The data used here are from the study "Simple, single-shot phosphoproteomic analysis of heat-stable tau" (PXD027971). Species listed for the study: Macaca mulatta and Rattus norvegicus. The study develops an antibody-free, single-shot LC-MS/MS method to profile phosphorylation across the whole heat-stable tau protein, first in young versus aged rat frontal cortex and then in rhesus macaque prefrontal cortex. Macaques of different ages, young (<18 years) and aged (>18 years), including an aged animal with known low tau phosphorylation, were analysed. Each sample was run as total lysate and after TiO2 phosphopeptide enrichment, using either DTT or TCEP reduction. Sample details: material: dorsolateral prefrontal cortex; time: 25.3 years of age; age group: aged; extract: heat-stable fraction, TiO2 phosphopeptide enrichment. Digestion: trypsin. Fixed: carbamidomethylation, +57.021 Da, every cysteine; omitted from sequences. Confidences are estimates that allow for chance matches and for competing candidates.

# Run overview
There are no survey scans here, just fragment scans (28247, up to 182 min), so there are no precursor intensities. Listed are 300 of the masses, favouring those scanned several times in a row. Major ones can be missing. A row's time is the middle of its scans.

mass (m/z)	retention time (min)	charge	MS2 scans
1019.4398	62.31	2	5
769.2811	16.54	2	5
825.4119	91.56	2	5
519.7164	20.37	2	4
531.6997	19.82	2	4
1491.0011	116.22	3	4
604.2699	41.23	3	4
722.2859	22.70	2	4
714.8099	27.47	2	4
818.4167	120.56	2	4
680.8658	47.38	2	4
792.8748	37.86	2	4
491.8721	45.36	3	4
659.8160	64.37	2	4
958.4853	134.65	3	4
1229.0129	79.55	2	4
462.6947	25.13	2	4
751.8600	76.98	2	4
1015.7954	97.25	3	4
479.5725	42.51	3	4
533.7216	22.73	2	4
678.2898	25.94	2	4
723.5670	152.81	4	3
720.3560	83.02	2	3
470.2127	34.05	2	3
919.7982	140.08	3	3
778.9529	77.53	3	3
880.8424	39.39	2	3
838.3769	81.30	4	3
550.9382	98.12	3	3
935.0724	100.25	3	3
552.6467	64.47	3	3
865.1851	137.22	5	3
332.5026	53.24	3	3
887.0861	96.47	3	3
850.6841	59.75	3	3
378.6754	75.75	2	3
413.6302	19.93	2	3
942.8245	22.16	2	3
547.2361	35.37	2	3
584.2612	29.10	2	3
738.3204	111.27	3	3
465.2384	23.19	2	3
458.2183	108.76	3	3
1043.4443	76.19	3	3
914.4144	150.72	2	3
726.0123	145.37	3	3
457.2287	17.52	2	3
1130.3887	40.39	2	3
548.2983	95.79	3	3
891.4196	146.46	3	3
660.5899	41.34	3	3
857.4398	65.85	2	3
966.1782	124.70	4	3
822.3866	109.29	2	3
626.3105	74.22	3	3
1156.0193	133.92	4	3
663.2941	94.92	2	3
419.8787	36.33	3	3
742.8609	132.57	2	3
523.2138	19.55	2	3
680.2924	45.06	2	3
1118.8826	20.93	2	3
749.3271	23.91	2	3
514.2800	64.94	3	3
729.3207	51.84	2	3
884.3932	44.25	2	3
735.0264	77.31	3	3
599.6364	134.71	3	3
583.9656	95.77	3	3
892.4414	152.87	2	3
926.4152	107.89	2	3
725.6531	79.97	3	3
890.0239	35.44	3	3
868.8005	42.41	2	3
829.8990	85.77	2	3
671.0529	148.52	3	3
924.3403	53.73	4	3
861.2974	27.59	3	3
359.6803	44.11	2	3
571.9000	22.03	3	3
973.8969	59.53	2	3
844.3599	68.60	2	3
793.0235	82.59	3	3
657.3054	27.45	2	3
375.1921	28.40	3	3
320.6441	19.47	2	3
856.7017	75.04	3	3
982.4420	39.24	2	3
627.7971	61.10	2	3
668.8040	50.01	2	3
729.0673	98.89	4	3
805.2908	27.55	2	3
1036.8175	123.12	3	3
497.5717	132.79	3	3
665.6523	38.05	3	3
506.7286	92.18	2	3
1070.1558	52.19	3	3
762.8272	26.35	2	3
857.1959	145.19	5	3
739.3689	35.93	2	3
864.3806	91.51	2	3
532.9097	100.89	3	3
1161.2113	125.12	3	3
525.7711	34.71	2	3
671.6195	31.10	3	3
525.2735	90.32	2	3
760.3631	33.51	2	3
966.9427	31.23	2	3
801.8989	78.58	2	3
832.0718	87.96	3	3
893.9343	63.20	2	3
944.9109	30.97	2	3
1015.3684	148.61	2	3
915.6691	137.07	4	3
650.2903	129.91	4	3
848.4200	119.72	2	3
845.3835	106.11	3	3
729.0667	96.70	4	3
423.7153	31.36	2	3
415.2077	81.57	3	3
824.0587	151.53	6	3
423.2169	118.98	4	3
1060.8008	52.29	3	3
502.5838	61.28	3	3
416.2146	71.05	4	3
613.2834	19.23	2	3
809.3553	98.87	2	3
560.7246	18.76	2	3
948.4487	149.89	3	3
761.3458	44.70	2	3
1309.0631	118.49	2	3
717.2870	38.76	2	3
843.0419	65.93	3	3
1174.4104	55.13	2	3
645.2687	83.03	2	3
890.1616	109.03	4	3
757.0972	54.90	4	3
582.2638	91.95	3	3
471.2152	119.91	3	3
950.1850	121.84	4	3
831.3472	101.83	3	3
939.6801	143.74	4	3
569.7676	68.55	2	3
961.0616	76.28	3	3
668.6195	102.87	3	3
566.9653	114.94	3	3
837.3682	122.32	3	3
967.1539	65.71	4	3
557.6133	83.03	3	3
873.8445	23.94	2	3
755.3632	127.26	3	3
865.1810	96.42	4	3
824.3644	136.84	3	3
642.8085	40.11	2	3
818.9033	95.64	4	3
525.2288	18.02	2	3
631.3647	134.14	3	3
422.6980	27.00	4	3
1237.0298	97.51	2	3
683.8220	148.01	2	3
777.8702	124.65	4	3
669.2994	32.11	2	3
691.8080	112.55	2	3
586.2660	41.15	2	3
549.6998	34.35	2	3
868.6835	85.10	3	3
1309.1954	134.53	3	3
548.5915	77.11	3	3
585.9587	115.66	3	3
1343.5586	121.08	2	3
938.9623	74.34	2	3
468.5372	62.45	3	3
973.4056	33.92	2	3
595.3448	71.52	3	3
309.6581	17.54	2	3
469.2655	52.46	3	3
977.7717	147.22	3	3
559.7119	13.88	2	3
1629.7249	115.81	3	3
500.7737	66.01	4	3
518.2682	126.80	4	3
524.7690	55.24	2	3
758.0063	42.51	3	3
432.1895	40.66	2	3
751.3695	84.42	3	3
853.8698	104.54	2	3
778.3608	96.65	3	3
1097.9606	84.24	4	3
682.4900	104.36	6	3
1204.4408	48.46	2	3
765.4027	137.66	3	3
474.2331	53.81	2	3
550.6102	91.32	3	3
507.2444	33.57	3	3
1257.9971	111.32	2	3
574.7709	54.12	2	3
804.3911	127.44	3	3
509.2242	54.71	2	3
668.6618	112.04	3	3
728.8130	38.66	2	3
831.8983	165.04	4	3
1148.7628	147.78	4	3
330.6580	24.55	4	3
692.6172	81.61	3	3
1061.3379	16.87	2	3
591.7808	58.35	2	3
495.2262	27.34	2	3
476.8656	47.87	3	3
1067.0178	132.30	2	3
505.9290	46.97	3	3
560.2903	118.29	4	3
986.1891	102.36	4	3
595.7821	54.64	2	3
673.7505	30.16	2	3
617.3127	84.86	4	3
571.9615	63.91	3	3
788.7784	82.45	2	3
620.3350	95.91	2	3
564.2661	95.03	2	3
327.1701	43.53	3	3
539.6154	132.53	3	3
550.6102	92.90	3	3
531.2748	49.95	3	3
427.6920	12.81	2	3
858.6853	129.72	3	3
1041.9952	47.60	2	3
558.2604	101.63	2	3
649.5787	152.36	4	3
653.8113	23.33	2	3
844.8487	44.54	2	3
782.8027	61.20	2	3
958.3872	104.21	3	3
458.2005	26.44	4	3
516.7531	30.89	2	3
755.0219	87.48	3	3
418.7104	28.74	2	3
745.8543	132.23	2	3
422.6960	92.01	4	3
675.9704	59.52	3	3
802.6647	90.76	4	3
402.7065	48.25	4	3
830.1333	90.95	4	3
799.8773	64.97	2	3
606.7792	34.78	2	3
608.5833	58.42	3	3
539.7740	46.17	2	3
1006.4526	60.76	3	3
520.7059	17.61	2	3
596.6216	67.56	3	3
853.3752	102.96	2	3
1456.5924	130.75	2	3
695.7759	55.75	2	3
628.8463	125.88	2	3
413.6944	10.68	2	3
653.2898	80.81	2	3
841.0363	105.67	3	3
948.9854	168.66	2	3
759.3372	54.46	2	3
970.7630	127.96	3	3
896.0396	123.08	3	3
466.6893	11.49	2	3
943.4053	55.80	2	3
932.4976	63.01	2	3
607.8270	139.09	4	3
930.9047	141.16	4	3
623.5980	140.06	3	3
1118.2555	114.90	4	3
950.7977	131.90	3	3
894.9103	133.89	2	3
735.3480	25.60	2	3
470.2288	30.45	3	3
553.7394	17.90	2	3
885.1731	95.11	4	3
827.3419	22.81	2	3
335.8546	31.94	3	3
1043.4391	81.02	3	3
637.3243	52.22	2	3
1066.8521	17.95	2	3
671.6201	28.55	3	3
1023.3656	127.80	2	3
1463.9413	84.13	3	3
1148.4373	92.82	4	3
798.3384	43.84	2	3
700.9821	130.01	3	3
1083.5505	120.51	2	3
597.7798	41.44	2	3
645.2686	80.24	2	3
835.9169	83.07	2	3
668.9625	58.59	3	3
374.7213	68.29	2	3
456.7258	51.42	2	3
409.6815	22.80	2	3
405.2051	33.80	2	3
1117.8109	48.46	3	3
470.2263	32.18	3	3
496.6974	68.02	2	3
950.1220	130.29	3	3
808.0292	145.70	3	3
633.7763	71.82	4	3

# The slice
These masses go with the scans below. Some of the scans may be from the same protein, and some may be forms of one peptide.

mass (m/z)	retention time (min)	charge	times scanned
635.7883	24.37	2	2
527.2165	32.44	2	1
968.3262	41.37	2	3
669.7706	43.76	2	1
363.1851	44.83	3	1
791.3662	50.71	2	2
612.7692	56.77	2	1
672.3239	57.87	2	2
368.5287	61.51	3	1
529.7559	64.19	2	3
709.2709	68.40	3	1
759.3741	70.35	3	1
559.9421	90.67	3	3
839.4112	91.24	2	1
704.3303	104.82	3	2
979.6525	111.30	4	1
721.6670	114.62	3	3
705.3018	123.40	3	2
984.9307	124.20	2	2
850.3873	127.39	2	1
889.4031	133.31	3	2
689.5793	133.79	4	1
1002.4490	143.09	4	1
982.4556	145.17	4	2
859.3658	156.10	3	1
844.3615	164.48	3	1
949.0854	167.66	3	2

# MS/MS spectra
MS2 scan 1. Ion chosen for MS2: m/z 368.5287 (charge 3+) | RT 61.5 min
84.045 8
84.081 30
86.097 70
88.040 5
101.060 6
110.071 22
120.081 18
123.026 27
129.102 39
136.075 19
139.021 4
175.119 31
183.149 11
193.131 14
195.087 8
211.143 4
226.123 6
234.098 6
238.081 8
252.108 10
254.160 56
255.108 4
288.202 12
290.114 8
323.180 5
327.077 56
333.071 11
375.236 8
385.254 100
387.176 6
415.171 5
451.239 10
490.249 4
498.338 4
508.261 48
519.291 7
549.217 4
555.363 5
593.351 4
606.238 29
Interpreted peaks:
imm Q-NH3 84.045
imm L/I 86.097
y1 175.119
LP-CO internal 183.149
y3(2+) 193.131
LP internal 211.143
b4-H3PO4(2+) 226.123
b2 254.160
y2 288.202
b3-H3PO4 323.180
y3 385.254
b4-H3PO4 451.239
y4 498.338
b5-H3PO4 508.261
b4 549.217
y5 555.363
b5 606.238
Proposed peptides:
- RPS(+79.97)QGLPIR: near certain
From: a variant or close relative of Tankyrase 1 binding protein 1 (TNKS1BP1, F7E0V9)

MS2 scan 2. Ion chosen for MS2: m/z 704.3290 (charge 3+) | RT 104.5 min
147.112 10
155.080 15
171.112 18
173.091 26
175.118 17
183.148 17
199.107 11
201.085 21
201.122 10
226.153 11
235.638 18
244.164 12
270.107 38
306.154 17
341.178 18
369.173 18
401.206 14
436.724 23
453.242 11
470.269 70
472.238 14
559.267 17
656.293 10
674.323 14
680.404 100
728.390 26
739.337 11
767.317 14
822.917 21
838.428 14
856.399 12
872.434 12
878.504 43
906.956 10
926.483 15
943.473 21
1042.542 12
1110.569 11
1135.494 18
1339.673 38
Interpreted peaks:
PT-CO internal 171.112
a2 173.091
y1 175.118
PT internal 199.107
b2 201.085
y4(2+) 235.638
b3-H3PO4 270.107
PAH internal 306.154
b4-H3PO4 369.173
y4-NH3 453.242
y4 470.269
b7-H3PO4 674.323
y6 680.404
y15(2+) 822.917
y8 878.504
y17-H3PO4(2+) 906.956
b11-H3PO4 1135.494
y12 1339.673
Proposed peptides:
- AES(+79.97)VPAHPCGFPTPLPPTR: very likely
From: Rho GTPase-activating protein 32 (ARHGAP32, A0A5F8AFZ7)

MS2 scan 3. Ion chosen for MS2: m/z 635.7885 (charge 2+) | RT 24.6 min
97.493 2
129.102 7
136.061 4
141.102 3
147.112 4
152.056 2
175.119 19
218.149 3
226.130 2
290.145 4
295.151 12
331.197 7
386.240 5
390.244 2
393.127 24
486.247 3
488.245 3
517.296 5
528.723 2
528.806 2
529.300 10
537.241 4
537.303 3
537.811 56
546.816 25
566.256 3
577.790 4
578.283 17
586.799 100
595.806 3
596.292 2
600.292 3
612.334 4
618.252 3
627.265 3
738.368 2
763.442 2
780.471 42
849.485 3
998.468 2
Interpreted peaks:
y1 175.119
b2-H3PO4 226.130
y3 390.244
b3-H3PO4 393.127
p-H3PO4(2+) 586.799
p-NH3(2+) 627.265
y7-NH3 763.442
y7 780.471
y8-H3PO4 849.485
b9-H3PO4 998.468
Proposed peptides:
- S(+79.97)RS(+79.97)PPPVSKR: very likely
From: Serine/arginine-rich splicing factor 2 (Srsf2, Q6PDU1, Rattus norvegicus)

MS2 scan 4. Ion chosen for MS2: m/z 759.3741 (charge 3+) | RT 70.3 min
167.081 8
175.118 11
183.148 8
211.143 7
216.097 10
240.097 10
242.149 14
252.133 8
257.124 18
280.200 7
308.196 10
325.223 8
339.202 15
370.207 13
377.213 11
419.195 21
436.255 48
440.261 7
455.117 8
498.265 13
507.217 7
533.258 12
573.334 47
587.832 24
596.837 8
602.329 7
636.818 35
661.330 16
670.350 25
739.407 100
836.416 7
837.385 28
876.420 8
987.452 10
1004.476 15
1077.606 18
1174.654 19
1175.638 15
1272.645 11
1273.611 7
Interpreted peaks:
y1 175.118
PL-CO internal 183.148
PL internal 211.143
SQ internal 216.097
b2 242.149
QQ internal 257.124
PPL internal 308.196
PLQ internal 339.202
b3 370.207
y3 377.213
y7(2+) 419.195
QPPL internal 436.255
b4 498.265
QQYS internal 507.217
y5 573.334
y11-H3PO4(2+) 587.832
y11(2+) 636.818
b5 661.330
y7-H3PO4 739.407
y7 837.385
b7 876.420
b8-NH3 987.452
b8 1004.476
y10-H3PO4 1077.606
y11-H3PO4 1174.654
Proposed peptides:
- LQQQYSQQPPLQPS(+79.97)PVTTR: near certain
From: Torsin-1A-interacting protein 1 (EGK_01892, G7MF61)

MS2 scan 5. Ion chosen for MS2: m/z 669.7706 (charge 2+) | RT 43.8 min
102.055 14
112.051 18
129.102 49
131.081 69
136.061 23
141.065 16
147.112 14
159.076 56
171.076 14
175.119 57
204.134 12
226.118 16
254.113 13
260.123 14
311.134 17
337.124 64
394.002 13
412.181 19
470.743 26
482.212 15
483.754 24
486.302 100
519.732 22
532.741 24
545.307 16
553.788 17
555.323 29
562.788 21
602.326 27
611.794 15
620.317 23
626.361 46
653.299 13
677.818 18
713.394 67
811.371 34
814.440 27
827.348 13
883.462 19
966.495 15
Interpreted peaks:
a2 131.081
b2-H2O 141.065
b2 159.076
y1 175.119
b3 260.123
y4 486.302
y5-H3PO4 555.323
y6-H3PO4 626.361
y5 653.299
y7-H3PO4 713.394
y7 811.371
y8-H3PO4 814.440
Proposed peptides:
- SATS(+79.97)TSAS(+79.97)PTLR: very likely
- SAT(+79.97)STSAS(+79.97)PTLR: long shot
Positional isomers that this scan does not fully resolve.
From: Auxilin (DNAJC6, A0A5F7ZAU4)

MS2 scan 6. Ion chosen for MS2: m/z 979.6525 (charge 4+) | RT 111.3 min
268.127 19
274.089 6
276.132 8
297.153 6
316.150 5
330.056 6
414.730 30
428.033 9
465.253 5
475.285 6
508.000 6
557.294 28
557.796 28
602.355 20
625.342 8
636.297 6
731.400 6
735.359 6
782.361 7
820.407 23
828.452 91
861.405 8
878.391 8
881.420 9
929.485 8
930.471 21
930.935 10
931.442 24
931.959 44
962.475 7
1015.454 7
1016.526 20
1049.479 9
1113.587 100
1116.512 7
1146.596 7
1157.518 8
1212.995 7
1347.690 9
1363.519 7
Interpreted peaks:
b3 276.132
y7(2+) 414.730
y8(2+) 465.253
y10(2+) 557.294
y10(2+)+i 557.796
y5 602.355
y6 731.400
y7 828.452
y8 929.485
y17-H3PO4(2+) 931.442
y9 1016.526
y10 1113.587
y12 1347.690
Proposed peptides:
- GFADS(+79.97)LEQTNHEKDSESS(+79.97)NDDTSFPSTPEAIKDR as its M+1 isotope: long shot
- GFADS(+79.97)LEQTNHEKDSES(+79.97)SNDDTSFPSTPEAIKDR as its M+1 isotope: long shot
- GFADS(+79.97)LEQTNHEKDS(+79.97)ESSNDDTSFPSTPEAIKDR as its M+1 isotope: long shot
- GFADSLEQTNHEKDSES(+79.97)S(+79.97)NDDTSFPSTPEAIKDR as its M+1 isotope: long shot
Positional isomers that this scan does not fully resolve.
From: Reticulon (RTN4, F6UZQ6), if the peptide is right

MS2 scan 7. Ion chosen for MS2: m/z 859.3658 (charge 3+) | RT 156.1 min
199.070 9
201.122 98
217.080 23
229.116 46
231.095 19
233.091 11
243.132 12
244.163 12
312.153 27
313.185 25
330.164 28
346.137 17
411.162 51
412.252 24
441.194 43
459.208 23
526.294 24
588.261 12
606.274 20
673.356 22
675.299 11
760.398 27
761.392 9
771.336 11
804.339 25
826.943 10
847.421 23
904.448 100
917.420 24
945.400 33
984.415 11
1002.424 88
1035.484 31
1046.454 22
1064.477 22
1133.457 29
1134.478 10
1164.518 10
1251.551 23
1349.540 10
Interpreted peaks:
SE-H2O internal 199.070
a2 201.122
SE internal 217.080
b2 229.116
TE internal 231.095
EL internal 243.132
y2 244.163
b3-H2O 312.153
y3-H3PO4 313.185
b3 330.164
y3 411.162
y4-H3PO4 412.252
b4-H2O 441.194
b4 459.208
y5-H3PO4 526.294
b5-H2O 588.261
b5 606.274
y6-H3PO4 673.356
b6-H2O 675.299
y7-H3PO4 760.398
y6 771.336
b7-H2O 804.339
y8-H3PO4 847.421
y9-H3PO4 904.448
b8-H2O 917.420
y8 945.400
y9-H2O 984.415
y9 1002.424
y10-H3PO4 1035.484
b9-H2O 1046.454
b9 1064.477
y10 1133.457
y11-H3PO4 1164.518
y12-H3PO4 1251.551
y12 1349.540
Proposed peptides:
- DLTEFSELEYSEMGSSFNVS(+79.97)PK: near certain
From: Reticulon (RTN4, F6UZQ6)

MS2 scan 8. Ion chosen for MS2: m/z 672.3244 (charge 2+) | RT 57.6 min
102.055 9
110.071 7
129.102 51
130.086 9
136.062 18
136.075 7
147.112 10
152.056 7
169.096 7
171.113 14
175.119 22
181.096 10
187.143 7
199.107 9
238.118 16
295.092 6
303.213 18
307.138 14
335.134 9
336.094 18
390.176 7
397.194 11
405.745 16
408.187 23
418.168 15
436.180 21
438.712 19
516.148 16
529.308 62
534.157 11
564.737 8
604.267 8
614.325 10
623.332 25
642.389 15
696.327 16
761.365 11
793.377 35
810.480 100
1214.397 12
Interpreted peaks:
imm E 102.055
PA internal 169.096
y1 175.119
y2 303.213
b4-H2O 335.134
y7(2+) 405.745
b5-H3PO4 436.180
b5-H2O 516.148
y4 529.308
b5 534.157
b7-H3PO4 604.267
p-H3PO4(2+) 623.332
y5 642.389
y7 810.480
Proposed peptides:
- (-17.03)-QGSPT(+79.97)PALPEKR: toss-up
- (-17.03)-QGS(+79.97)PTPALPEKR: long shot
Positional isomers that this scan does not fully resolve.
From: Tensin-1 (TNS1, A0A5F7ZJ21)

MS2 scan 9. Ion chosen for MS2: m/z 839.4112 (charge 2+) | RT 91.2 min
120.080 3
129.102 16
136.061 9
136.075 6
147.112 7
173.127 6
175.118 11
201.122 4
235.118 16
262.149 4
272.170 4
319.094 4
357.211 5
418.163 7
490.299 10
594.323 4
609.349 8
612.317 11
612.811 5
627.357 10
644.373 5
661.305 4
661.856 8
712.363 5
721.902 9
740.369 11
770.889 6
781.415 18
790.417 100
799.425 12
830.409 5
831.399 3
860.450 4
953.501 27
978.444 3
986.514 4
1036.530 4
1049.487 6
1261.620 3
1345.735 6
Interpreted peaks:
y1 175.118
y2 262.149
b3 357.211
b6-H3PO4 594.323
y11-H3PO4(2+) 612.317
y11(2+) 661.305
y12-H3PO4(2+) 661.856
p-H3PO4(2+) 790.417
p-H2O(2+) 830.409
y8 986.514
Proposed peptides:
- KEVPAS(+79.97)PDRLWGSR: very likely
From: Tankyrase 1 binding protein 1 (TNKS1BP1, F7E0V9)

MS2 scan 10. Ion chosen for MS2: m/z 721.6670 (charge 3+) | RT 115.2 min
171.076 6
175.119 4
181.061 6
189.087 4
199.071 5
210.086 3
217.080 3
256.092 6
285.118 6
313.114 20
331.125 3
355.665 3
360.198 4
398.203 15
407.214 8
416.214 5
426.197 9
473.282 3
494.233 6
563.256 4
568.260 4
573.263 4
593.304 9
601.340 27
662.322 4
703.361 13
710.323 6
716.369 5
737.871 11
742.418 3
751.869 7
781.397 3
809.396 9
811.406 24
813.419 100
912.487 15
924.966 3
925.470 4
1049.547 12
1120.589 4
Interpreted peaks:
y1 175.119
a2 189.087
b2-H2O 199.071
b2 217.080
b3-H2O 256.092
b4-H2O 313.114
b4 331.125
y3 360.198
y8(2+) 407.214
b5-H2O 426.197
y4 473.282
PSTAH internal 494.233
b6-H2O 573.263
PSTAHV internal 593.304
y6 601.340
y14(2+) 703.361
y7 716.369
y15-H3PO4(2+) 737.871
y16-H3PO4(2+) 811.406
y8 813.419
y9 912.487
y19-H3PO4(2+) 924.966
y19-H3PO4(2+)+i 925.470
y10 1049.547
y11 1120.589
Proposed peptides:
- ESGGLFS(+79.97)PSTAHVPDGALGQR: near certain
From: Tankyrase 1 binding protein 1 (TNKS1BP1, F7E0V9)

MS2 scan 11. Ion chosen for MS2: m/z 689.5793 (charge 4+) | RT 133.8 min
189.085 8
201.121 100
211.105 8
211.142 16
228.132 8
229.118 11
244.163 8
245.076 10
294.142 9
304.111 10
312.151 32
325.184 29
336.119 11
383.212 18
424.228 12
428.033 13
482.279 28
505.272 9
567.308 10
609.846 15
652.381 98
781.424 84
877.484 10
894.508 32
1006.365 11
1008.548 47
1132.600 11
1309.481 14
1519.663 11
Interpreted peaks:
TS internal 189.085
a2 201.121
b2-H2O 211.105
PL internal 211.142
LN internal 228.132
b2 229.118
TSD internal 304.111
b3-H2O 312.151
PLN internal 325.184
y3 383.212
y4 482.279
PLNLE internal 567.308
y11(2+) 609.846
y6 652.381
y7 781.424
y8-NH3 877.484
y8 894.508
y9 1008.548
Proposed peptides:
- EVTSDPSRT(+79.97)PEEEPLNLEGLVAHR: toss-up
- EVTSDPS(+79.97)RTPEEEPLNLEGLVAHR: long shot
- EVTS(+79.97)DPSRTPEEEPLNLEGLVAHR: long shot
- EVT(+79.97)SDPSRTPEEEPLNLEGLVAHR: long shot
Positional isomers that this scan does not fully resolve.
From: Tensin-1 (TNS1, A0A5F7ZJ21)

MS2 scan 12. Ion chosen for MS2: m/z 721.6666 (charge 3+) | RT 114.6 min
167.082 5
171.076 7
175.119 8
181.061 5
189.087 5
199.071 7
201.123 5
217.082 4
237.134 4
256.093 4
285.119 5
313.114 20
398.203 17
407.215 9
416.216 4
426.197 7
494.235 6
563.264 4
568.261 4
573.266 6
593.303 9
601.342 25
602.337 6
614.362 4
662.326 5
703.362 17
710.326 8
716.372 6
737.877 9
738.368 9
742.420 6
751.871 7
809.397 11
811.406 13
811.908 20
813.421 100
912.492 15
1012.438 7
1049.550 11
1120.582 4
Same precursor as scan 10. The peaks in common include that scan's y6, y7, y8, y8(2+), y9, y10, y11 and y14(2+).
Interpreted peaks:
y1 175.119
a2 189.087
b2-H2O 199.071
b2 217.082
HV internal 237.134
b3-H2O 256.093
b4-H2O 313.114
y8(2+) 407.215
b5-H2O 426.197
PSTAH internal 494.235
b6-H2O 573.266
PSTAHV internal 593.303
y6 601.342
y14(2+) 703.362
y7 716.372
y15-H3PO4(2+) 737.877
y16-H3PO4(2+) 811.406
y16-H3PO4(2+)+i 811.908
y8 813.421
y9 912.492
y10 1049.550
y11 1120.582
Proposed peptides:
- ESGGLFS(+79.97)PSTAHVPDGALGQR: near certain
From: Tankyrase 1 binding protein 1 (TNKS1BP1, F7E0V9)

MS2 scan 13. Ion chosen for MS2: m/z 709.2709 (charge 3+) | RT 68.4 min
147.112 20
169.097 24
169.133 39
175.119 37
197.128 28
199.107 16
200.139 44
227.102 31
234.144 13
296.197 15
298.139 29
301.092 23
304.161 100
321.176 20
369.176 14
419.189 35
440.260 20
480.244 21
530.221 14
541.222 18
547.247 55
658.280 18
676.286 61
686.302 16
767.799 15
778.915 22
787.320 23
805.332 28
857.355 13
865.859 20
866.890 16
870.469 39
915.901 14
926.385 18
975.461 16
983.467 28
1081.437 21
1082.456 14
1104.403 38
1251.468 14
Interpreted peaks:
PV-CO internal 169.133
y1 175.119
PV internal 197.128
b2 200.139
PVV internal 296.197
y2 304.161
y3 419.189
y4-NH3 530.221
y4 547.247
y5-H2O 658.280
y5 676.286
y6-H2O 787.320
y6 805.332
y9-H3PO4 1104.403
y10-H3PO4 1251.468
Proposed peptides:
- AKPVVS(+79.97)DFDS(+79.97)DEEQDER: near certain
From: SWI/SNF related, matrix associated, actin dependent regulator of chromatin, subfamily a, member 2 (SMARCA2, F7DUE0)

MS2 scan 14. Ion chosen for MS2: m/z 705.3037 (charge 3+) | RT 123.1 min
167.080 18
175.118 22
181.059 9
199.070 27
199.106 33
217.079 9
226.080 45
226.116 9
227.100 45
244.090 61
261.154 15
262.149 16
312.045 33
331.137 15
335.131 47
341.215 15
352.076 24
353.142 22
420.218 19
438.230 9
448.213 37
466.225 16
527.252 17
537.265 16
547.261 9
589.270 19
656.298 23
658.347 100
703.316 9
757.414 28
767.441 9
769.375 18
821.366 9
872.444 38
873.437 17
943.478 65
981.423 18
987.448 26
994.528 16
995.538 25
Interpreted peaks:
b2-H2O 226.080
b2 244.090
y2 261.154
y4 527.252
y5 656.298
y6 769.375
y8 987.448
Proposed peptides:
- ENLPETS(+79.97)FESMIEHENK: toss-up
- ENLPET(+79.97)SFESMIEHENK: long shot
Positional isomers that this scan does not fully resolve.
From: Reticulon (RTN4, F6UZQ6)

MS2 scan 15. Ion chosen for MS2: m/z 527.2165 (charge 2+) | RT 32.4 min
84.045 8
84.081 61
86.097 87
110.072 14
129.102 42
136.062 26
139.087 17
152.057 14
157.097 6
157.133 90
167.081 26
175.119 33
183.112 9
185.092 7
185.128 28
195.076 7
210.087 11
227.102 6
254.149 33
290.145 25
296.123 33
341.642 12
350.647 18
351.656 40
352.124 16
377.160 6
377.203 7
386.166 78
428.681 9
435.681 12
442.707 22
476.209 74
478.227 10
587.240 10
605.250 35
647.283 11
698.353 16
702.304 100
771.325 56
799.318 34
Interpreted peaks:
imm E-H2O 84.045
imm L/I 86.097
a2 157.133
y1 175.119
b2 185.128
PE internal 227.102
b3-H3PO4 254.149
y2 290.145
y6(2+) 351.656
b3 352.124
y7-H3PO4(2+) 386.166
y8-H3PO4(2+) 442.707
y4 476.209
p-H3PO4(2+) 478.227
y5-H2O 587.240
y5 605.250
y6 702.304
y7-H3PO4 771.325
Proposed peptides:
- AIS(+79.97)PEGEDR: near certain
From: Rho GTPase-activating protein 32 (ARHGAP32, A0A5F8AFZ7)

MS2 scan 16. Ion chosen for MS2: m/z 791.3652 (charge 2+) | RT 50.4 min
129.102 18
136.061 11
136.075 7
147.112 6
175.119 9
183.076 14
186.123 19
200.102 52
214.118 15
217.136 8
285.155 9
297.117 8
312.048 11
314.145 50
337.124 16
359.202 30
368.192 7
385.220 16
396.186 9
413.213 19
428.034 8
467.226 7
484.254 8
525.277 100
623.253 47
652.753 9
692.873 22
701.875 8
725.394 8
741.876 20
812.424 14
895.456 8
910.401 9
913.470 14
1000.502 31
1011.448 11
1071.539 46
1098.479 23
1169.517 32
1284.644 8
Interpreted peaks:
y1 175.119
b2-NH3 183.076
NV-CO internal 186.123
b2 200.102
NV internal 214.118
NVA internal 285.155
b3-NH3 297.117
b3 314.145
y3 359.202
a4 385.220
b4-NH3 396.186
b4 413.213
b5-NH3 467.226
b5 484.254
y5-H3PO4 525.277
y5 623.253
y7-H3PO4 725.394
y8-H3PO4 812.424
y8 910.401
y9-H3PO4 913.470
y10-H3PO4 1000.502
y9 1011.448
y11-H3PO4 1071.539
y10 1098.479
y11 1169.517
y13-H3PO4 1284.644
Proposed peptides:
- AQNVASTSTVPS(+79.97)PSR: near certain
From: AN1-type zinc finger protein 2B (ZFAND2B, F7B7Y4)

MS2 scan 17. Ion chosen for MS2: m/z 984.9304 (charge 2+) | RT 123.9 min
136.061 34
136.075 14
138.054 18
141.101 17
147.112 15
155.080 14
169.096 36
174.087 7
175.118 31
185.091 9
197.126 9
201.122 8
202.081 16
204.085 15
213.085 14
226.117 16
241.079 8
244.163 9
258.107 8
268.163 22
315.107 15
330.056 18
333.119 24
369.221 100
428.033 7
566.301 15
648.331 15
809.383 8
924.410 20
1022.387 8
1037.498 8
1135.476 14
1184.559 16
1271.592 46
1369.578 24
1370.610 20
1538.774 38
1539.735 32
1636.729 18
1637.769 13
Interpreted peaks:
PA-CO internal 141.101
PA internal 169.096
a2 174.087
y1 175.118
b2 202.081
PAV internal 268.163
b3-H2O 315.107
b3 333.119
y3 369.221
y5-H3PO4 566.301
y7-H3PO4 809.383
y8-H3PO4 924.410
y8 1022.387
y9-H3PO4 1037.498
y9 1135.476
y10-H3PO4 1184.559
y11-H3PO4 1271.592
y11 1369.578
y14 1636.729
Proposed peptides:
- NSMPAVSFLDQDQS(+79.97)PPR: near certain
From: Rho GTPase-activating protein 32 (ARHGAP32, A0A5F8AFZ7)

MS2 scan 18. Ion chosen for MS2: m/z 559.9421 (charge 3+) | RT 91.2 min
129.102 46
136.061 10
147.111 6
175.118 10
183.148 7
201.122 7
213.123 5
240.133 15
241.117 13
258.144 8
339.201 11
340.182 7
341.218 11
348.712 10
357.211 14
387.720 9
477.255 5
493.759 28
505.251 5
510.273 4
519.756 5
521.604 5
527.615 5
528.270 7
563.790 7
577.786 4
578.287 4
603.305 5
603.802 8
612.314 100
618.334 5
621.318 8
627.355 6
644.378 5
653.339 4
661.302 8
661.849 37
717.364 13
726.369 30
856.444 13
The same neutral mass as scan 9, at another charge and at about the same time. Shared peaks include that scan's b3, y1 and y11(2+).
Interpreted peaks:
y1 175.118
b2-H2O 240.133
b2-NH3 241.117
b2 258.144
b3-H2O 339.201
b3-NH3 340.182
b3 357.211
y6(2+) 387.720
y8(2+) 493.759
y4 505.251
y9-H3PO4(2+) 528.270
y10-H3PO4(2+) 563.790
y11-H3PO4(2+) 612.314
y5 618.334
y11(2+) 661.302
y12-H3PO4(2+) 661.849
y13-H3PO4(2+) 726.369
Proposed peptides:
- KEVPAS(+79.97)PDRLWGSR: near certain
From: Tankyrase 1 binding protein 1 (TNKS1BP1, F7E0V9)

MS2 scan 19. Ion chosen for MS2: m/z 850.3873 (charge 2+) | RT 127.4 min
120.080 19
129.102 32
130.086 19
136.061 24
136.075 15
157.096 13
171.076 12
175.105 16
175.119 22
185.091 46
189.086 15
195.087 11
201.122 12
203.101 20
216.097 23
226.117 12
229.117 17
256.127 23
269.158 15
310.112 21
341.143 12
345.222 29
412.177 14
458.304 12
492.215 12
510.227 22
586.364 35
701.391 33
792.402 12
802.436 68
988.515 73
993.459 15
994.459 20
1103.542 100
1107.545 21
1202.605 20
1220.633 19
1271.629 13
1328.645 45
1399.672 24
Interpreted peaks:
a2 175.105
y1 175.119
b2-H2O 185.091
b2 203.101
b3-H2O 256.127
y3 345.222
y4 458.304
y5 586.364
y6 701.391
y7 802.436
y8 988.515
y9 1103.542
y10 1202.605
y11-H3PO4 1271.629
y12-H3PO4 1328.645
Proposed peptides:
- TTAGS(+79.97)VDWTDQLGLR: near certain
From: Tankyrase 1 binding protein 1 (TNKS1BP1, F7E0V9)

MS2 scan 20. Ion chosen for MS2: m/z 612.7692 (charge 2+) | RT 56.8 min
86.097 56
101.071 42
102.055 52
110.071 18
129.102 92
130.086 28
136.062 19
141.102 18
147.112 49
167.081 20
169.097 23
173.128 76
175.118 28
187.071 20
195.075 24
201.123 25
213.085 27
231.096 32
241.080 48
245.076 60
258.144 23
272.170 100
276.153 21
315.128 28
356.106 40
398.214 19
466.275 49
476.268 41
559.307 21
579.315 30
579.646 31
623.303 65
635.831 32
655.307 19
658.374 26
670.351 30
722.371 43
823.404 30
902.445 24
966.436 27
Interpreted peaks:
imm L/I 86.097
a1 102.055
y1-H2O 129.102
y1-NH3 130.086
y1 147.112
a2 231.096
b2-H2O 241.080
y2-H2O 258.144
y2 276.153
b3-H2O 356.106
y4 476.268
y5-CH4SO 559.307
y5 623.303
y6-CH4SO 658.374
y6 722.371
y8-CH4SO 902.445
y8 966.436
Proposed peptides:
- EEDEVM(+15.99)SLEK: near certain
From: Reticulon (RTN4, F6UZQ6)

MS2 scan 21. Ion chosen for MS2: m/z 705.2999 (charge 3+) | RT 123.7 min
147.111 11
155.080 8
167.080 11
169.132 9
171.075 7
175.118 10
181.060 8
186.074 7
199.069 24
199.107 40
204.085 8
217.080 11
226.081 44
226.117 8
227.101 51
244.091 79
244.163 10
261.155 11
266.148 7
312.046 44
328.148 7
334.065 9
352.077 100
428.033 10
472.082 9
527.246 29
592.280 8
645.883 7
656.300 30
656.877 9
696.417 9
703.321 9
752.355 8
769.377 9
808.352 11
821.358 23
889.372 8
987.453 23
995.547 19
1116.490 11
Interpreted peaks:
y1 147.111
b2-H2O 226.081
b2 244.091
y2 261.155
PET internal 328.148
y5 656.300
y6-NH3 752.355
y6 769.377
y8 987.453
y9 1116.490
Proposed peptides:
- ENLPETS(+79.97)FESMIEHENK: toss-up
- ENLPET(+79.97)SFESMIEHENK: long shot
Positional isomers that this scan does not fully resolve.
From: Reticulon (RTN4, F6UZQ6)

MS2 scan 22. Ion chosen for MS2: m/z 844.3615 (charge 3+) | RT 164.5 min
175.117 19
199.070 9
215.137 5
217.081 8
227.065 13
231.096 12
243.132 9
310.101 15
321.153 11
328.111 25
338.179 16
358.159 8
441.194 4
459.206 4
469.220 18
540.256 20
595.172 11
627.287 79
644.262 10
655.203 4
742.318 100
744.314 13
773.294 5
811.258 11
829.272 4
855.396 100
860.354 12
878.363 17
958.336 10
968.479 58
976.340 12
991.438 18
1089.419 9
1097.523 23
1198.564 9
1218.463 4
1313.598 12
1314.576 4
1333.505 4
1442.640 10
Interpreted peaks:
y1 175.117
DT-H2O internal 199.070
IE-CO internal 215.137
DT internal 217.081
TE internal 231.096
IE internal 243.132
y2-NH3 321.153
y2 338.179
IED internal 358.159
IEDT internal 459.206
y3 469.220
y4 540.256
b5 595.172
y5 627.287
b6-H3PO4 644.262
y6 742.318
b7-H2O 811.258
b7 829.272
y7 855.396
b8-H3PO4 878.363
b8-H2O 958.336
y8 968.479
b8 976.340
b9-H3PO4 991.438
b9 1089.419
y9 1097.523
y10 1198.564
b10 1218.463
y11 1313.598
y12 1442.640
Proposed peptides:
- S(+79.97)PSQDFSFIEDTEILDSAMYR: likely
- SPS(+79.97)QDFSFIEDTEILDSAMYR: long shot
Positional isomers that this scan does not fully resolve.
From: Tankyrase 1 binding protein 1 (TNKS1BP1, F7E0V9)

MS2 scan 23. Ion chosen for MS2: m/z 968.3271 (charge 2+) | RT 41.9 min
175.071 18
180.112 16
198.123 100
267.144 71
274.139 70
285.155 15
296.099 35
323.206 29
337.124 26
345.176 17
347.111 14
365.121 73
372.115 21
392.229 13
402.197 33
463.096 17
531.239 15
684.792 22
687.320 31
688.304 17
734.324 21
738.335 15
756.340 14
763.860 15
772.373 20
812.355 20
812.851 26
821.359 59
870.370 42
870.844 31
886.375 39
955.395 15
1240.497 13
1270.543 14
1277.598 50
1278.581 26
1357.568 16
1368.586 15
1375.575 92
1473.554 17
Interpreted peaks:
y2-H3PO4 175.071
b2-H3PO4 198.123
y3-H3PO4 274.139
b2 296.099
PPK internal 323.206
y4-H3PO4 345.176
b3-H3PO4 365.121
y3 372.115
y5-H3PO4 402.197
b3 463.096
y6-H3PO4 531.239
b6-H3PO4 687.320
y13-H3PO4(2+) 688.304
y9-H3PO4 886.375
y13-H3PO4 1375.575
y13 1473.554
Proposed peptides:
- S(+79.97)KS(+79.97)PPKS(+79.97)PEEEGAVS(+79.97)S: likely
- S(+79.97)KS(+79.97)PPKS(+79.97)PEEEGAVSS(+79.97): long shot
Positional isomers that this scan does not fully resolve.
From: Serine/arginine-rich splicing factor 2 (Srsf2, Q6PDU1, Rattus norvegicus)

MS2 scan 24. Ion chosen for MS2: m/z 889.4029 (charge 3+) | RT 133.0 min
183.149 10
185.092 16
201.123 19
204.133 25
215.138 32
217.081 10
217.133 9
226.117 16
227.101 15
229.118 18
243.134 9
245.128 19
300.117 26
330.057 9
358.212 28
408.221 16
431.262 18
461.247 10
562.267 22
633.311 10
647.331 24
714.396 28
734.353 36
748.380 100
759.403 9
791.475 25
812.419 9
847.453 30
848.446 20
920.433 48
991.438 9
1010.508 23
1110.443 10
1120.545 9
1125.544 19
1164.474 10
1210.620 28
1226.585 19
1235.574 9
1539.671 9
Interpreted peaks:
y2 204.133
PFL internal 358.212
y4 431.262
y6 647.331
y7 748.380
b7 759.403
b8-H2O 812.419
y8 847.453
y9 1010.508
y10 1125.544
y11 1226.585
y14-H3PO4 1539.671
Proposed peptides:
- TSNPFLVAAQDS(+79.97)ETDYVTTDNLGK: likely
- TS(+79.97)NPFLVAAQDSETDYVTTDNLGK: long shot
Positional isomers that this scan does not fully resolve.
From: Reticulon (RTN4, F6UZQ6)

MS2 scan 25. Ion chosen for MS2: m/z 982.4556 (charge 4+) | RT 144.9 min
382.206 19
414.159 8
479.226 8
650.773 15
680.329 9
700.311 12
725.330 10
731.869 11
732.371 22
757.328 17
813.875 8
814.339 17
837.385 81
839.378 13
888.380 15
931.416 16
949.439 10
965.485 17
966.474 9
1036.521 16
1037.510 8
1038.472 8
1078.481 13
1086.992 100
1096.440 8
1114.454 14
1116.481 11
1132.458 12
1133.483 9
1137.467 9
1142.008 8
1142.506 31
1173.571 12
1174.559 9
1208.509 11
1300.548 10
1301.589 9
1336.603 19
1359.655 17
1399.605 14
Interpreted peaks:
PAVN internal 382.206
y5 479.226
b13(2+) 650.773
y13(2+) 680.329
b14(2+) 700.311
b15(2+) 757.328
b16(2+) 813.875
y9 837.385
y18(2+) 931.416
y10 965.485
y11 1036.521
y20(2+) 1038.472
y21-NH3(2+) 1078.481
y21(2+) 1086.992
b11-H2O 1114.454
b11 1132.458
y22-H2O(2+) 1142.008
y22-NH3(2+) 1142.506
y12 1173.571
b13 1300.548
y13 1359.655
b14 1399.605
Proposed peptides:
- SPS(+79.97)PTVHASSTPAVNIQPDVSGGWDWHAKPGGFGMGSK: toss-up
- S(+79.97)PSPTVHASSTPAVNIQPDVSGGWDWHAKPGGFGMGSK: long shot
- SPSPTVHAS(+79.97)STPAVNIQPDVSGGWDWHAKPGGFGMGSK: long shot
- SPSPT(+79.97)VHASSTPAVNIQPDVSGGWDWHAKPGGFGMGSK: long shot
Positional isomers that this scan does not fully resolve.
From: Auxilin (DNAJC6, A0A5F7ZAU4), if the peptide is right

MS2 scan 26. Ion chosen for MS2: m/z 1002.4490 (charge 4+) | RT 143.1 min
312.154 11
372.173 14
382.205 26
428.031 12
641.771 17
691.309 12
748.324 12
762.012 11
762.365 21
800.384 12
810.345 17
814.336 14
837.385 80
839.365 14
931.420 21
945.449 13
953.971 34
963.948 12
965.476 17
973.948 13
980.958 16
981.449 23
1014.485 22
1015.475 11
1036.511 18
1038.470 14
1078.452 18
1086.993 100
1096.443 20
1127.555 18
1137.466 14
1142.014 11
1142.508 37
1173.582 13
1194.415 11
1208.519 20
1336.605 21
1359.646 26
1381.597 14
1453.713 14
Interpreted peaks:
PDV internal 312.154
PAVN internal 382.205
b13-H3PO4(2+) 641.771
b14-H3PO4(2+) 691.309
b15-H3PO4(2+) 748.324
y9 837.385
y18(2+) 931.420
y10 965.476
y19(2+) 980.958
y11 1036.511
y20(2+) 1038.470
y21(2+) 1086.993
y22-H2O(2+) 1142.014
y22-NH3(2+) 1142.508
y12 1173.582
b11-H2O 1194.415
y13 1359.646
b14-H3PO4 1381.597
Proposed peptides:
- S(+79.97)PS(+79.97)PTVHASSTPAVNIQPDVSGGWDWHAKPGGFGMGSK: long shot
- SPS(+79.97)PTVHASST(+79.97)PAVNIQPDVSGGWDWHAKPGGFGMGSK: long shot
- SPS(+79.97)PTVHAS(+79.97)STPAVNIQPDVSGGWDWHAKPGGFGMGSK: long shot
- S(+79.97)PSPTVHASST(+79.97)PAVNIQPDVSGGWDWHAKPGGFGMGSK: long shot
Positional isomers that this scan does not fully resolve.
From: Auxilin (DNAJC6, A0A5F7ZAU4), if the peptide is right

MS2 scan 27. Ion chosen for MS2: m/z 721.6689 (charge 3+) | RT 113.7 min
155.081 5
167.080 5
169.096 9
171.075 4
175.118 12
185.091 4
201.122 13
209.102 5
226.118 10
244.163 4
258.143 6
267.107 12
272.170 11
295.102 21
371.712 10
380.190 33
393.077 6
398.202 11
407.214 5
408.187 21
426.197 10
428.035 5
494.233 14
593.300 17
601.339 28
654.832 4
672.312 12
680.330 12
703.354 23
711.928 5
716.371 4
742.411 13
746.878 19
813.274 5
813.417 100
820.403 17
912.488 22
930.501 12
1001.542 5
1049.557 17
Same precursor as scan 10. A modification may sit on another residue here, which would move the fragments between the two sites. Recurring here: that scan's y1, y6, y7, y8, y8(2+), y9, y10 and y14(2+).
Interpreted peaks:
SP-H2O internal 167.080
y1 175.118
SP internal 185.091
AH internal 209.102
b4-H2O 393.077
y8-H2O(2+) 398.202
y8(2+) 407.214
b5-H3PO4 426.197
PSTAH internal 494.233
PSTAHV internal 593.300
y6 601.339
y13(2+) 654.832
y14(2+) 703.354
y7 716.371
y15(2+) 746.878
y8 813.417
y16(2+) 820.403
y9 912.488
y10 1049.557
Proposed peptides:
- ES(+79.97)GGLFSPSTAHVPDGALGQR: near certain
From: Tankyrase 1 binding protein 1 (TNKS1BP1, F7E0V9)

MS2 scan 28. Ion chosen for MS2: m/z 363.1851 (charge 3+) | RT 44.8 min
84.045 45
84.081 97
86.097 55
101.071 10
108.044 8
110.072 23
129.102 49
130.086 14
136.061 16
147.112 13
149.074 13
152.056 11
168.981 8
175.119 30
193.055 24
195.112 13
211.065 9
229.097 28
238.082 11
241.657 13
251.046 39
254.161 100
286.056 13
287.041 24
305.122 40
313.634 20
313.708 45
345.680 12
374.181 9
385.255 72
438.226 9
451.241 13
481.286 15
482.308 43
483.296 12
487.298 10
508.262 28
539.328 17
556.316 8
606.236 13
Interpreted peaks:
imm Q-NH3 84.045
imm L/I 86.097
imm Q 101.071
y1 175.119
y4(2+) 241.657
b2 254.161
y3 385.255
b4-H3PO4 451.241
y4 482.308
b5-H3PO4 508.262
y5 539.328
b5 606.236
Proposed peptides:
- RPS(+79.97)QGPPIR: near certain
From: Tankyrase 1 binding protein 1 (TNKS1BP1, F7E0V9)

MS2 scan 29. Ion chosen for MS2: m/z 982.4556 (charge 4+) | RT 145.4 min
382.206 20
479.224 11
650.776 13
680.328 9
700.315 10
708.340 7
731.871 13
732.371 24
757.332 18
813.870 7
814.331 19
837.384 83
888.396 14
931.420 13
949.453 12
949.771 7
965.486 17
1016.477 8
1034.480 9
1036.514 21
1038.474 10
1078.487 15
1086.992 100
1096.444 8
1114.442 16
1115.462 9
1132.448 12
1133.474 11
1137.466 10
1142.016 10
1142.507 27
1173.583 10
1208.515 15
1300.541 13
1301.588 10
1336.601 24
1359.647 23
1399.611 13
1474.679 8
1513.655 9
Interpreted peaks:
PAVN internal 382.206
y5 479.224
b13(2+) 650.776
y13(2+) 680.328
b14(2+) 700.315
b15-H3PO4(2+) 708.340
b15(2+) 757.332
b16(2+) 813.870
y9 837.384
y18(2+) 931.420
y10 965.486
b11-H3PO4 1034.480
y11 1036.514
y20(2+) 1038.474
y21-NH3(2+) 1078.487
y21(2+) 1086.992
b11-H2O 1114.442
b11 1132.448
y22-H2O(2+) 1142.016
y22-NH3(2+) 1142.507
y12 1173.583
b13 1300.541
y13 1359.647
b14 1399.611
y14 1474.679
b15 1513.655
Proposed peptides:
- SPS(+79.97)PTVHASSTPAVNIQPDVSGGWDWHAKPGGFGMGSK: toss-up
- S(+79.97)PSPTVHASSTPAVNIQPDVSGGWDWHAKPGGFGMGSK: long shot
- SPSPTVHAS(+79.97)STPAVNIQPDVSGGWDWHAKPGGFGMGSK: long shot
- SPSPT(+79.97)VHASSTPAVNIQPDVSGGWDWHAKPGGFGMGSK: long shot
Positional isomers that this scan does not fully resolve.
From: Auxilin (DNAJC6, A0A5F7ZAU4), if the peptide is right

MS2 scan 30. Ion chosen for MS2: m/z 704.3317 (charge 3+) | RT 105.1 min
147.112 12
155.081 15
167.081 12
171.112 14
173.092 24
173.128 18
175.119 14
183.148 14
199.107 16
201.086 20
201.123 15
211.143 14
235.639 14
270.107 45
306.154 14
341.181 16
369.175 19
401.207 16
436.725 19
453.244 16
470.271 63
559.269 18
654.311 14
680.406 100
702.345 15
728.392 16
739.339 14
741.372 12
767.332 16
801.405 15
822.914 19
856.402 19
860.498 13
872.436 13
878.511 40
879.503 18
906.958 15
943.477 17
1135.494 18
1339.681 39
The same precursor as scan 2. The peaks in common include scan 2's b2, y1, y4, y4(2+), y6, y8, y12 and y15(2+).
Interpreted peaks:
PT-CO internal 171.112
a2 173.092
y1 175.119
PL-CO internal 183.148
PT internal 199.107
b2 201.086
PL internal 211.143
y4(2+) 235.639
b3-H3PO4 270.107
PAH internal 306.154
b4-H3PO4 369.175
y4-NH3 453.244
y4 470.271
y6 680.406
y15(2+) 822.914
y8-H2O 860.498
y8 878.511
y17-H3PO4(2+) 906.958
b11-H3PO4 1135.494
y12 1339.681
Proposed peptides:
- AES(+79.97)VPAHPCGFPTPLPPTR: very likely
From: Rho GTPase-activating protein 32 (ARHGAP32, A0A5F8AFZ7)

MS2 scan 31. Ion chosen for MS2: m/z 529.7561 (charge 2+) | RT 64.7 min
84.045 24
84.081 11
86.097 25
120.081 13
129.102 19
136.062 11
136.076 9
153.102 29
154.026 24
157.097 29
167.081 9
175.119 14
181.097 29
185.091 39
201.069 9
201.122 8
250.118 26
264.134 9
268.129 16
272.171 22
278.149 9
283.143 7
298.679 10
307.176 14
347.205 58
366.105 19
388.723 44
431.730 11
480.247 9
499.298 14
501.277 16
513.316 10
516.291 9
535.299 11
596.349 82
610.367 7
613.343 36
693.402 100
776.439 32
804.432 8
Interpreted peaks:
imm L/I 86.097
a2 157.097
b2-H2O 167.081
y1 175.119
b2 185.091
b3-H3PO4 268.129
y2 272.171
y5(2+) 298.679
y6(2+) 347.205
b3 366.105
y7-H3PO4(2+) 388.723
y4 499.298
y5 596.349
y6 693.402
y7-H3PO4 776.439
Proposed peptides:
- SPT(+79.97)PPNLPR: very likely
From: Rho GTPase-activating protein 32 (ARHGAP32, A0A5F8AFZ7)

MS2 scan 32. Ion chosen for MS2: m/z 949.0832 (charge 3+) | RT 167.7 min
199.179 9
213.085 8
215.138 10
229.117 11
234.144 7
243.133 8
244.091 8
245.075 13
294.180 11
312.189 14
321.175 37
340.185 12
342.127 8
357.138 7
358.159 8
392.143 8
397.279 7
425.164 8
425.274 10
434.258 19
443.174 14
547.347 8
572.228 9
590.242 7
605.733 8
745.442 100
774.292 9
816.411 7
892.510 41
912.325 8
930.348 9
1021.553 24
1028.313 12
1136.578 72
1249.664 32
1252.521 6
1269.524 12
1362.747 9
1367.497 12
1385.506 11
Interpreted peaks:
b2-H2O 213.085
TL internal 215.138
ID internal 229.117
y2 234.144
IE internal 243.133
DE internal 245.075
PTL-H2O internal 294.180
PTL internal 312.189
y3 321.175
PIE internal 340.185
b3-H2O 342.127
IDE internal 358.159
DEF internal 392.143
PTLI internal 425.274
y4 434.258
b4-H2O 443.174
y5 547.347
b5-H2O 590.242
y7 745.442
y8 892.510
y9 1021.553
y10 1136.578
y11 1249.664
y12 1362.747
b12-H3PO4 1385.506
Proposed peptides:
- ETETFSDS(+79.97)S(+79.97)PIEIIDEFPTLISSK: toss-up
- ETETFS(+79.97)DSS(+79.97)PIEIIDEFPTLISSK: long shot
- ETET(+79.97)FSDSS(+79.97)PIEIIDEFPTLISSK: long shot
- ET(+79.97)ETFSDSS(+79.97)PIEIIDEFPTLISSK: long shot
Positional isomers that this scan does not fully resolve.
From: Reticulon (RTN4, F6UZQ6), if the peptide is right

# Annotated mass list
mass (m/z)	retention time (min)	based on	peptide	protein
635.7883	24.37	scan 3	S(+79.97)RS(+79.97)PPPVSKR	Srsf2
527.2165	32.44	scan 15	AIS(+79.97)PEGEDR	ARHGAP32
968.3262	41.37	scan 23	S(+79.97)KS(+79.97)PPKS(+79.97)PEEEGAVS(+79.97)S (site uncertain)	Srsf2
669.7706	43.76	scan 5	SATS(+79.97)TSAS(+79.97)PTLR (site uncertain)	DNAJC6
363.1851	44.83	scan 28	RPS(+79.97)QGPPIR	TNKS1BP1
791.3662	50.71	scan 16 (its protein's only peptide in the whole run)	AQNVASTSTVPS(+79.97)PSR	ZFAND2B (rests on one peptide)
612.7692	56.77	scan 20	EEDEVM(+15.99)SLEK	RTN4
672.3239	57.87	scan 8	(-17.03)-QGSPT(+79.97)PALPEKR (site uncertain)	TNS1
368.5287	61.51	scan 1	RPS(+79.97)QGLPIR	a variant or close relative of TNKS1BP1
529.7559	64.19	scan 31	SPT(+79.97)PPNLPR	ARHGAP32
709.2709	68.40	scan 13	AKPVVS(+79.97)DFDS(+79.97)DEEQDER	SMARCA2
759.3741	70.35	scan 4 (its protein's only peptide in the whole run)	LQQQYSQQPPLQPS(+79.97)PVTTR	Torsin-1A-interacting protein 1 (G7MF61) (rests on one peptide)
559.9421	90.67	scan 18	KEVPAS(+79.97)PDRLWGSR	TNKS1BP1
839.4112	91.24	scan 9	KEVPAS(+79.97)PDRLWGSR	TNKS1BP1
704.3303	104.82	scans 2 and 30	AES(+79.97)VPAHPCGFPTPLPPTR	ARHGAP32
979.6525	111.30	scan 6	GFADS(+79.97)LEQTNHEKDSESS(+79.97)NDDTSFPSTPEAIKDR as its M+1 isotope (only a guess)	RTN4, if the peptide is right
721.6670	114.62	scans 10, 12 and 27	ES(+79.97)GGLFSPSTAHVPDGALGQR	TNKS1BP1
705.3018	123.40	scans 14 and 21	ENLPETS(+79.97)FESMIEHENK (site uncertain)	RTN4
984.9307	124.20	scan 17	NSMPAVSFLDQDQS(+79.97)PPR	ARHGAP32
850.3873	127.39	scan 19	TTAGS(+79.97)VDWTDQLGLR	TNKS1BP1
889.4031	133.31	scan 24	TSNPFLVAAQDS(+79.97)ETDYVTTDNLGK (site uncertain)	RTN4
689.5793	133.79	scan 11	EVTSDPSRT(+79.97)PEEEPLNLEGLVAHR (site uncertain)	TNS1
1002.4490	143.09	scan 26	S(+79.97)PS(+79.97)PTVHASSTPAVNIQPDVSGGWDWHAKPGGFGMGSK (only a guess)	DNAJC6, if the peptide is right
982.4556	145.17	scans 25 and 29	SPS(+79.97)PTVHASSTPAVNIQPDVSGGWDWHAKPGGFGMGSK (only a guess)	DNAJC6, if the peptide is right
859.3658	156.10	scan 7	DLTEFSELEYSEMGSSFNVS(+79.97)PK	RTN4
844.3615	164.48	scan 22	S(+79.97)PSQDFSFIEDTEILDSAMYR (site uncertain)	TNKS1BP1
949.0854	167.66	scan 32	ETETFSDS(+79.97)S(+79.97)PIEIIDEFPTLISSK (only a guess)	RTN4, if the peptide is right

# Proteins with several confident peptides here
- Scans 1, 9, 10, 12, 18, 19, 22, 27 and 28: 6 peptides of Tankyrase 1 binding protein 1 (TNKS1BP1, F7E0V9) or of its close relatives.
- Scans 2, 15, 17, 30 and 31: 4 peptides of Rho GTPase-activating protein 32 (ARHGAP32, A0A5F8AFZ7). These scans cover residues 1218-1234, 1262-1270, 1448-1466 and 1867-1875 of its 2136 residues.
- Scans 3 and 23: 2 peptides of Serine/arginine-rich splicing factor 2 (Srsf2, Q6PDU1, Rattus norvegicus). These scans cover residues 189-198 and 206-221 of its 221 residues.
- Scans 7, 14, 20, 21 and 24: 4 peptides of Reticulon (RTN4, F6UZQ6). These scans cover residues 289-310, 356-365, 515-538 and 770-786 of its 1193 residues. Scans 6 and 32 may belong here too.
- Scans 8 and 11: 2 peptides of Tensin-1 (TNS1, A0A5F7ZJ21). These scans cover residues 1031-1054 and 1550-1561 of its 1906 residues.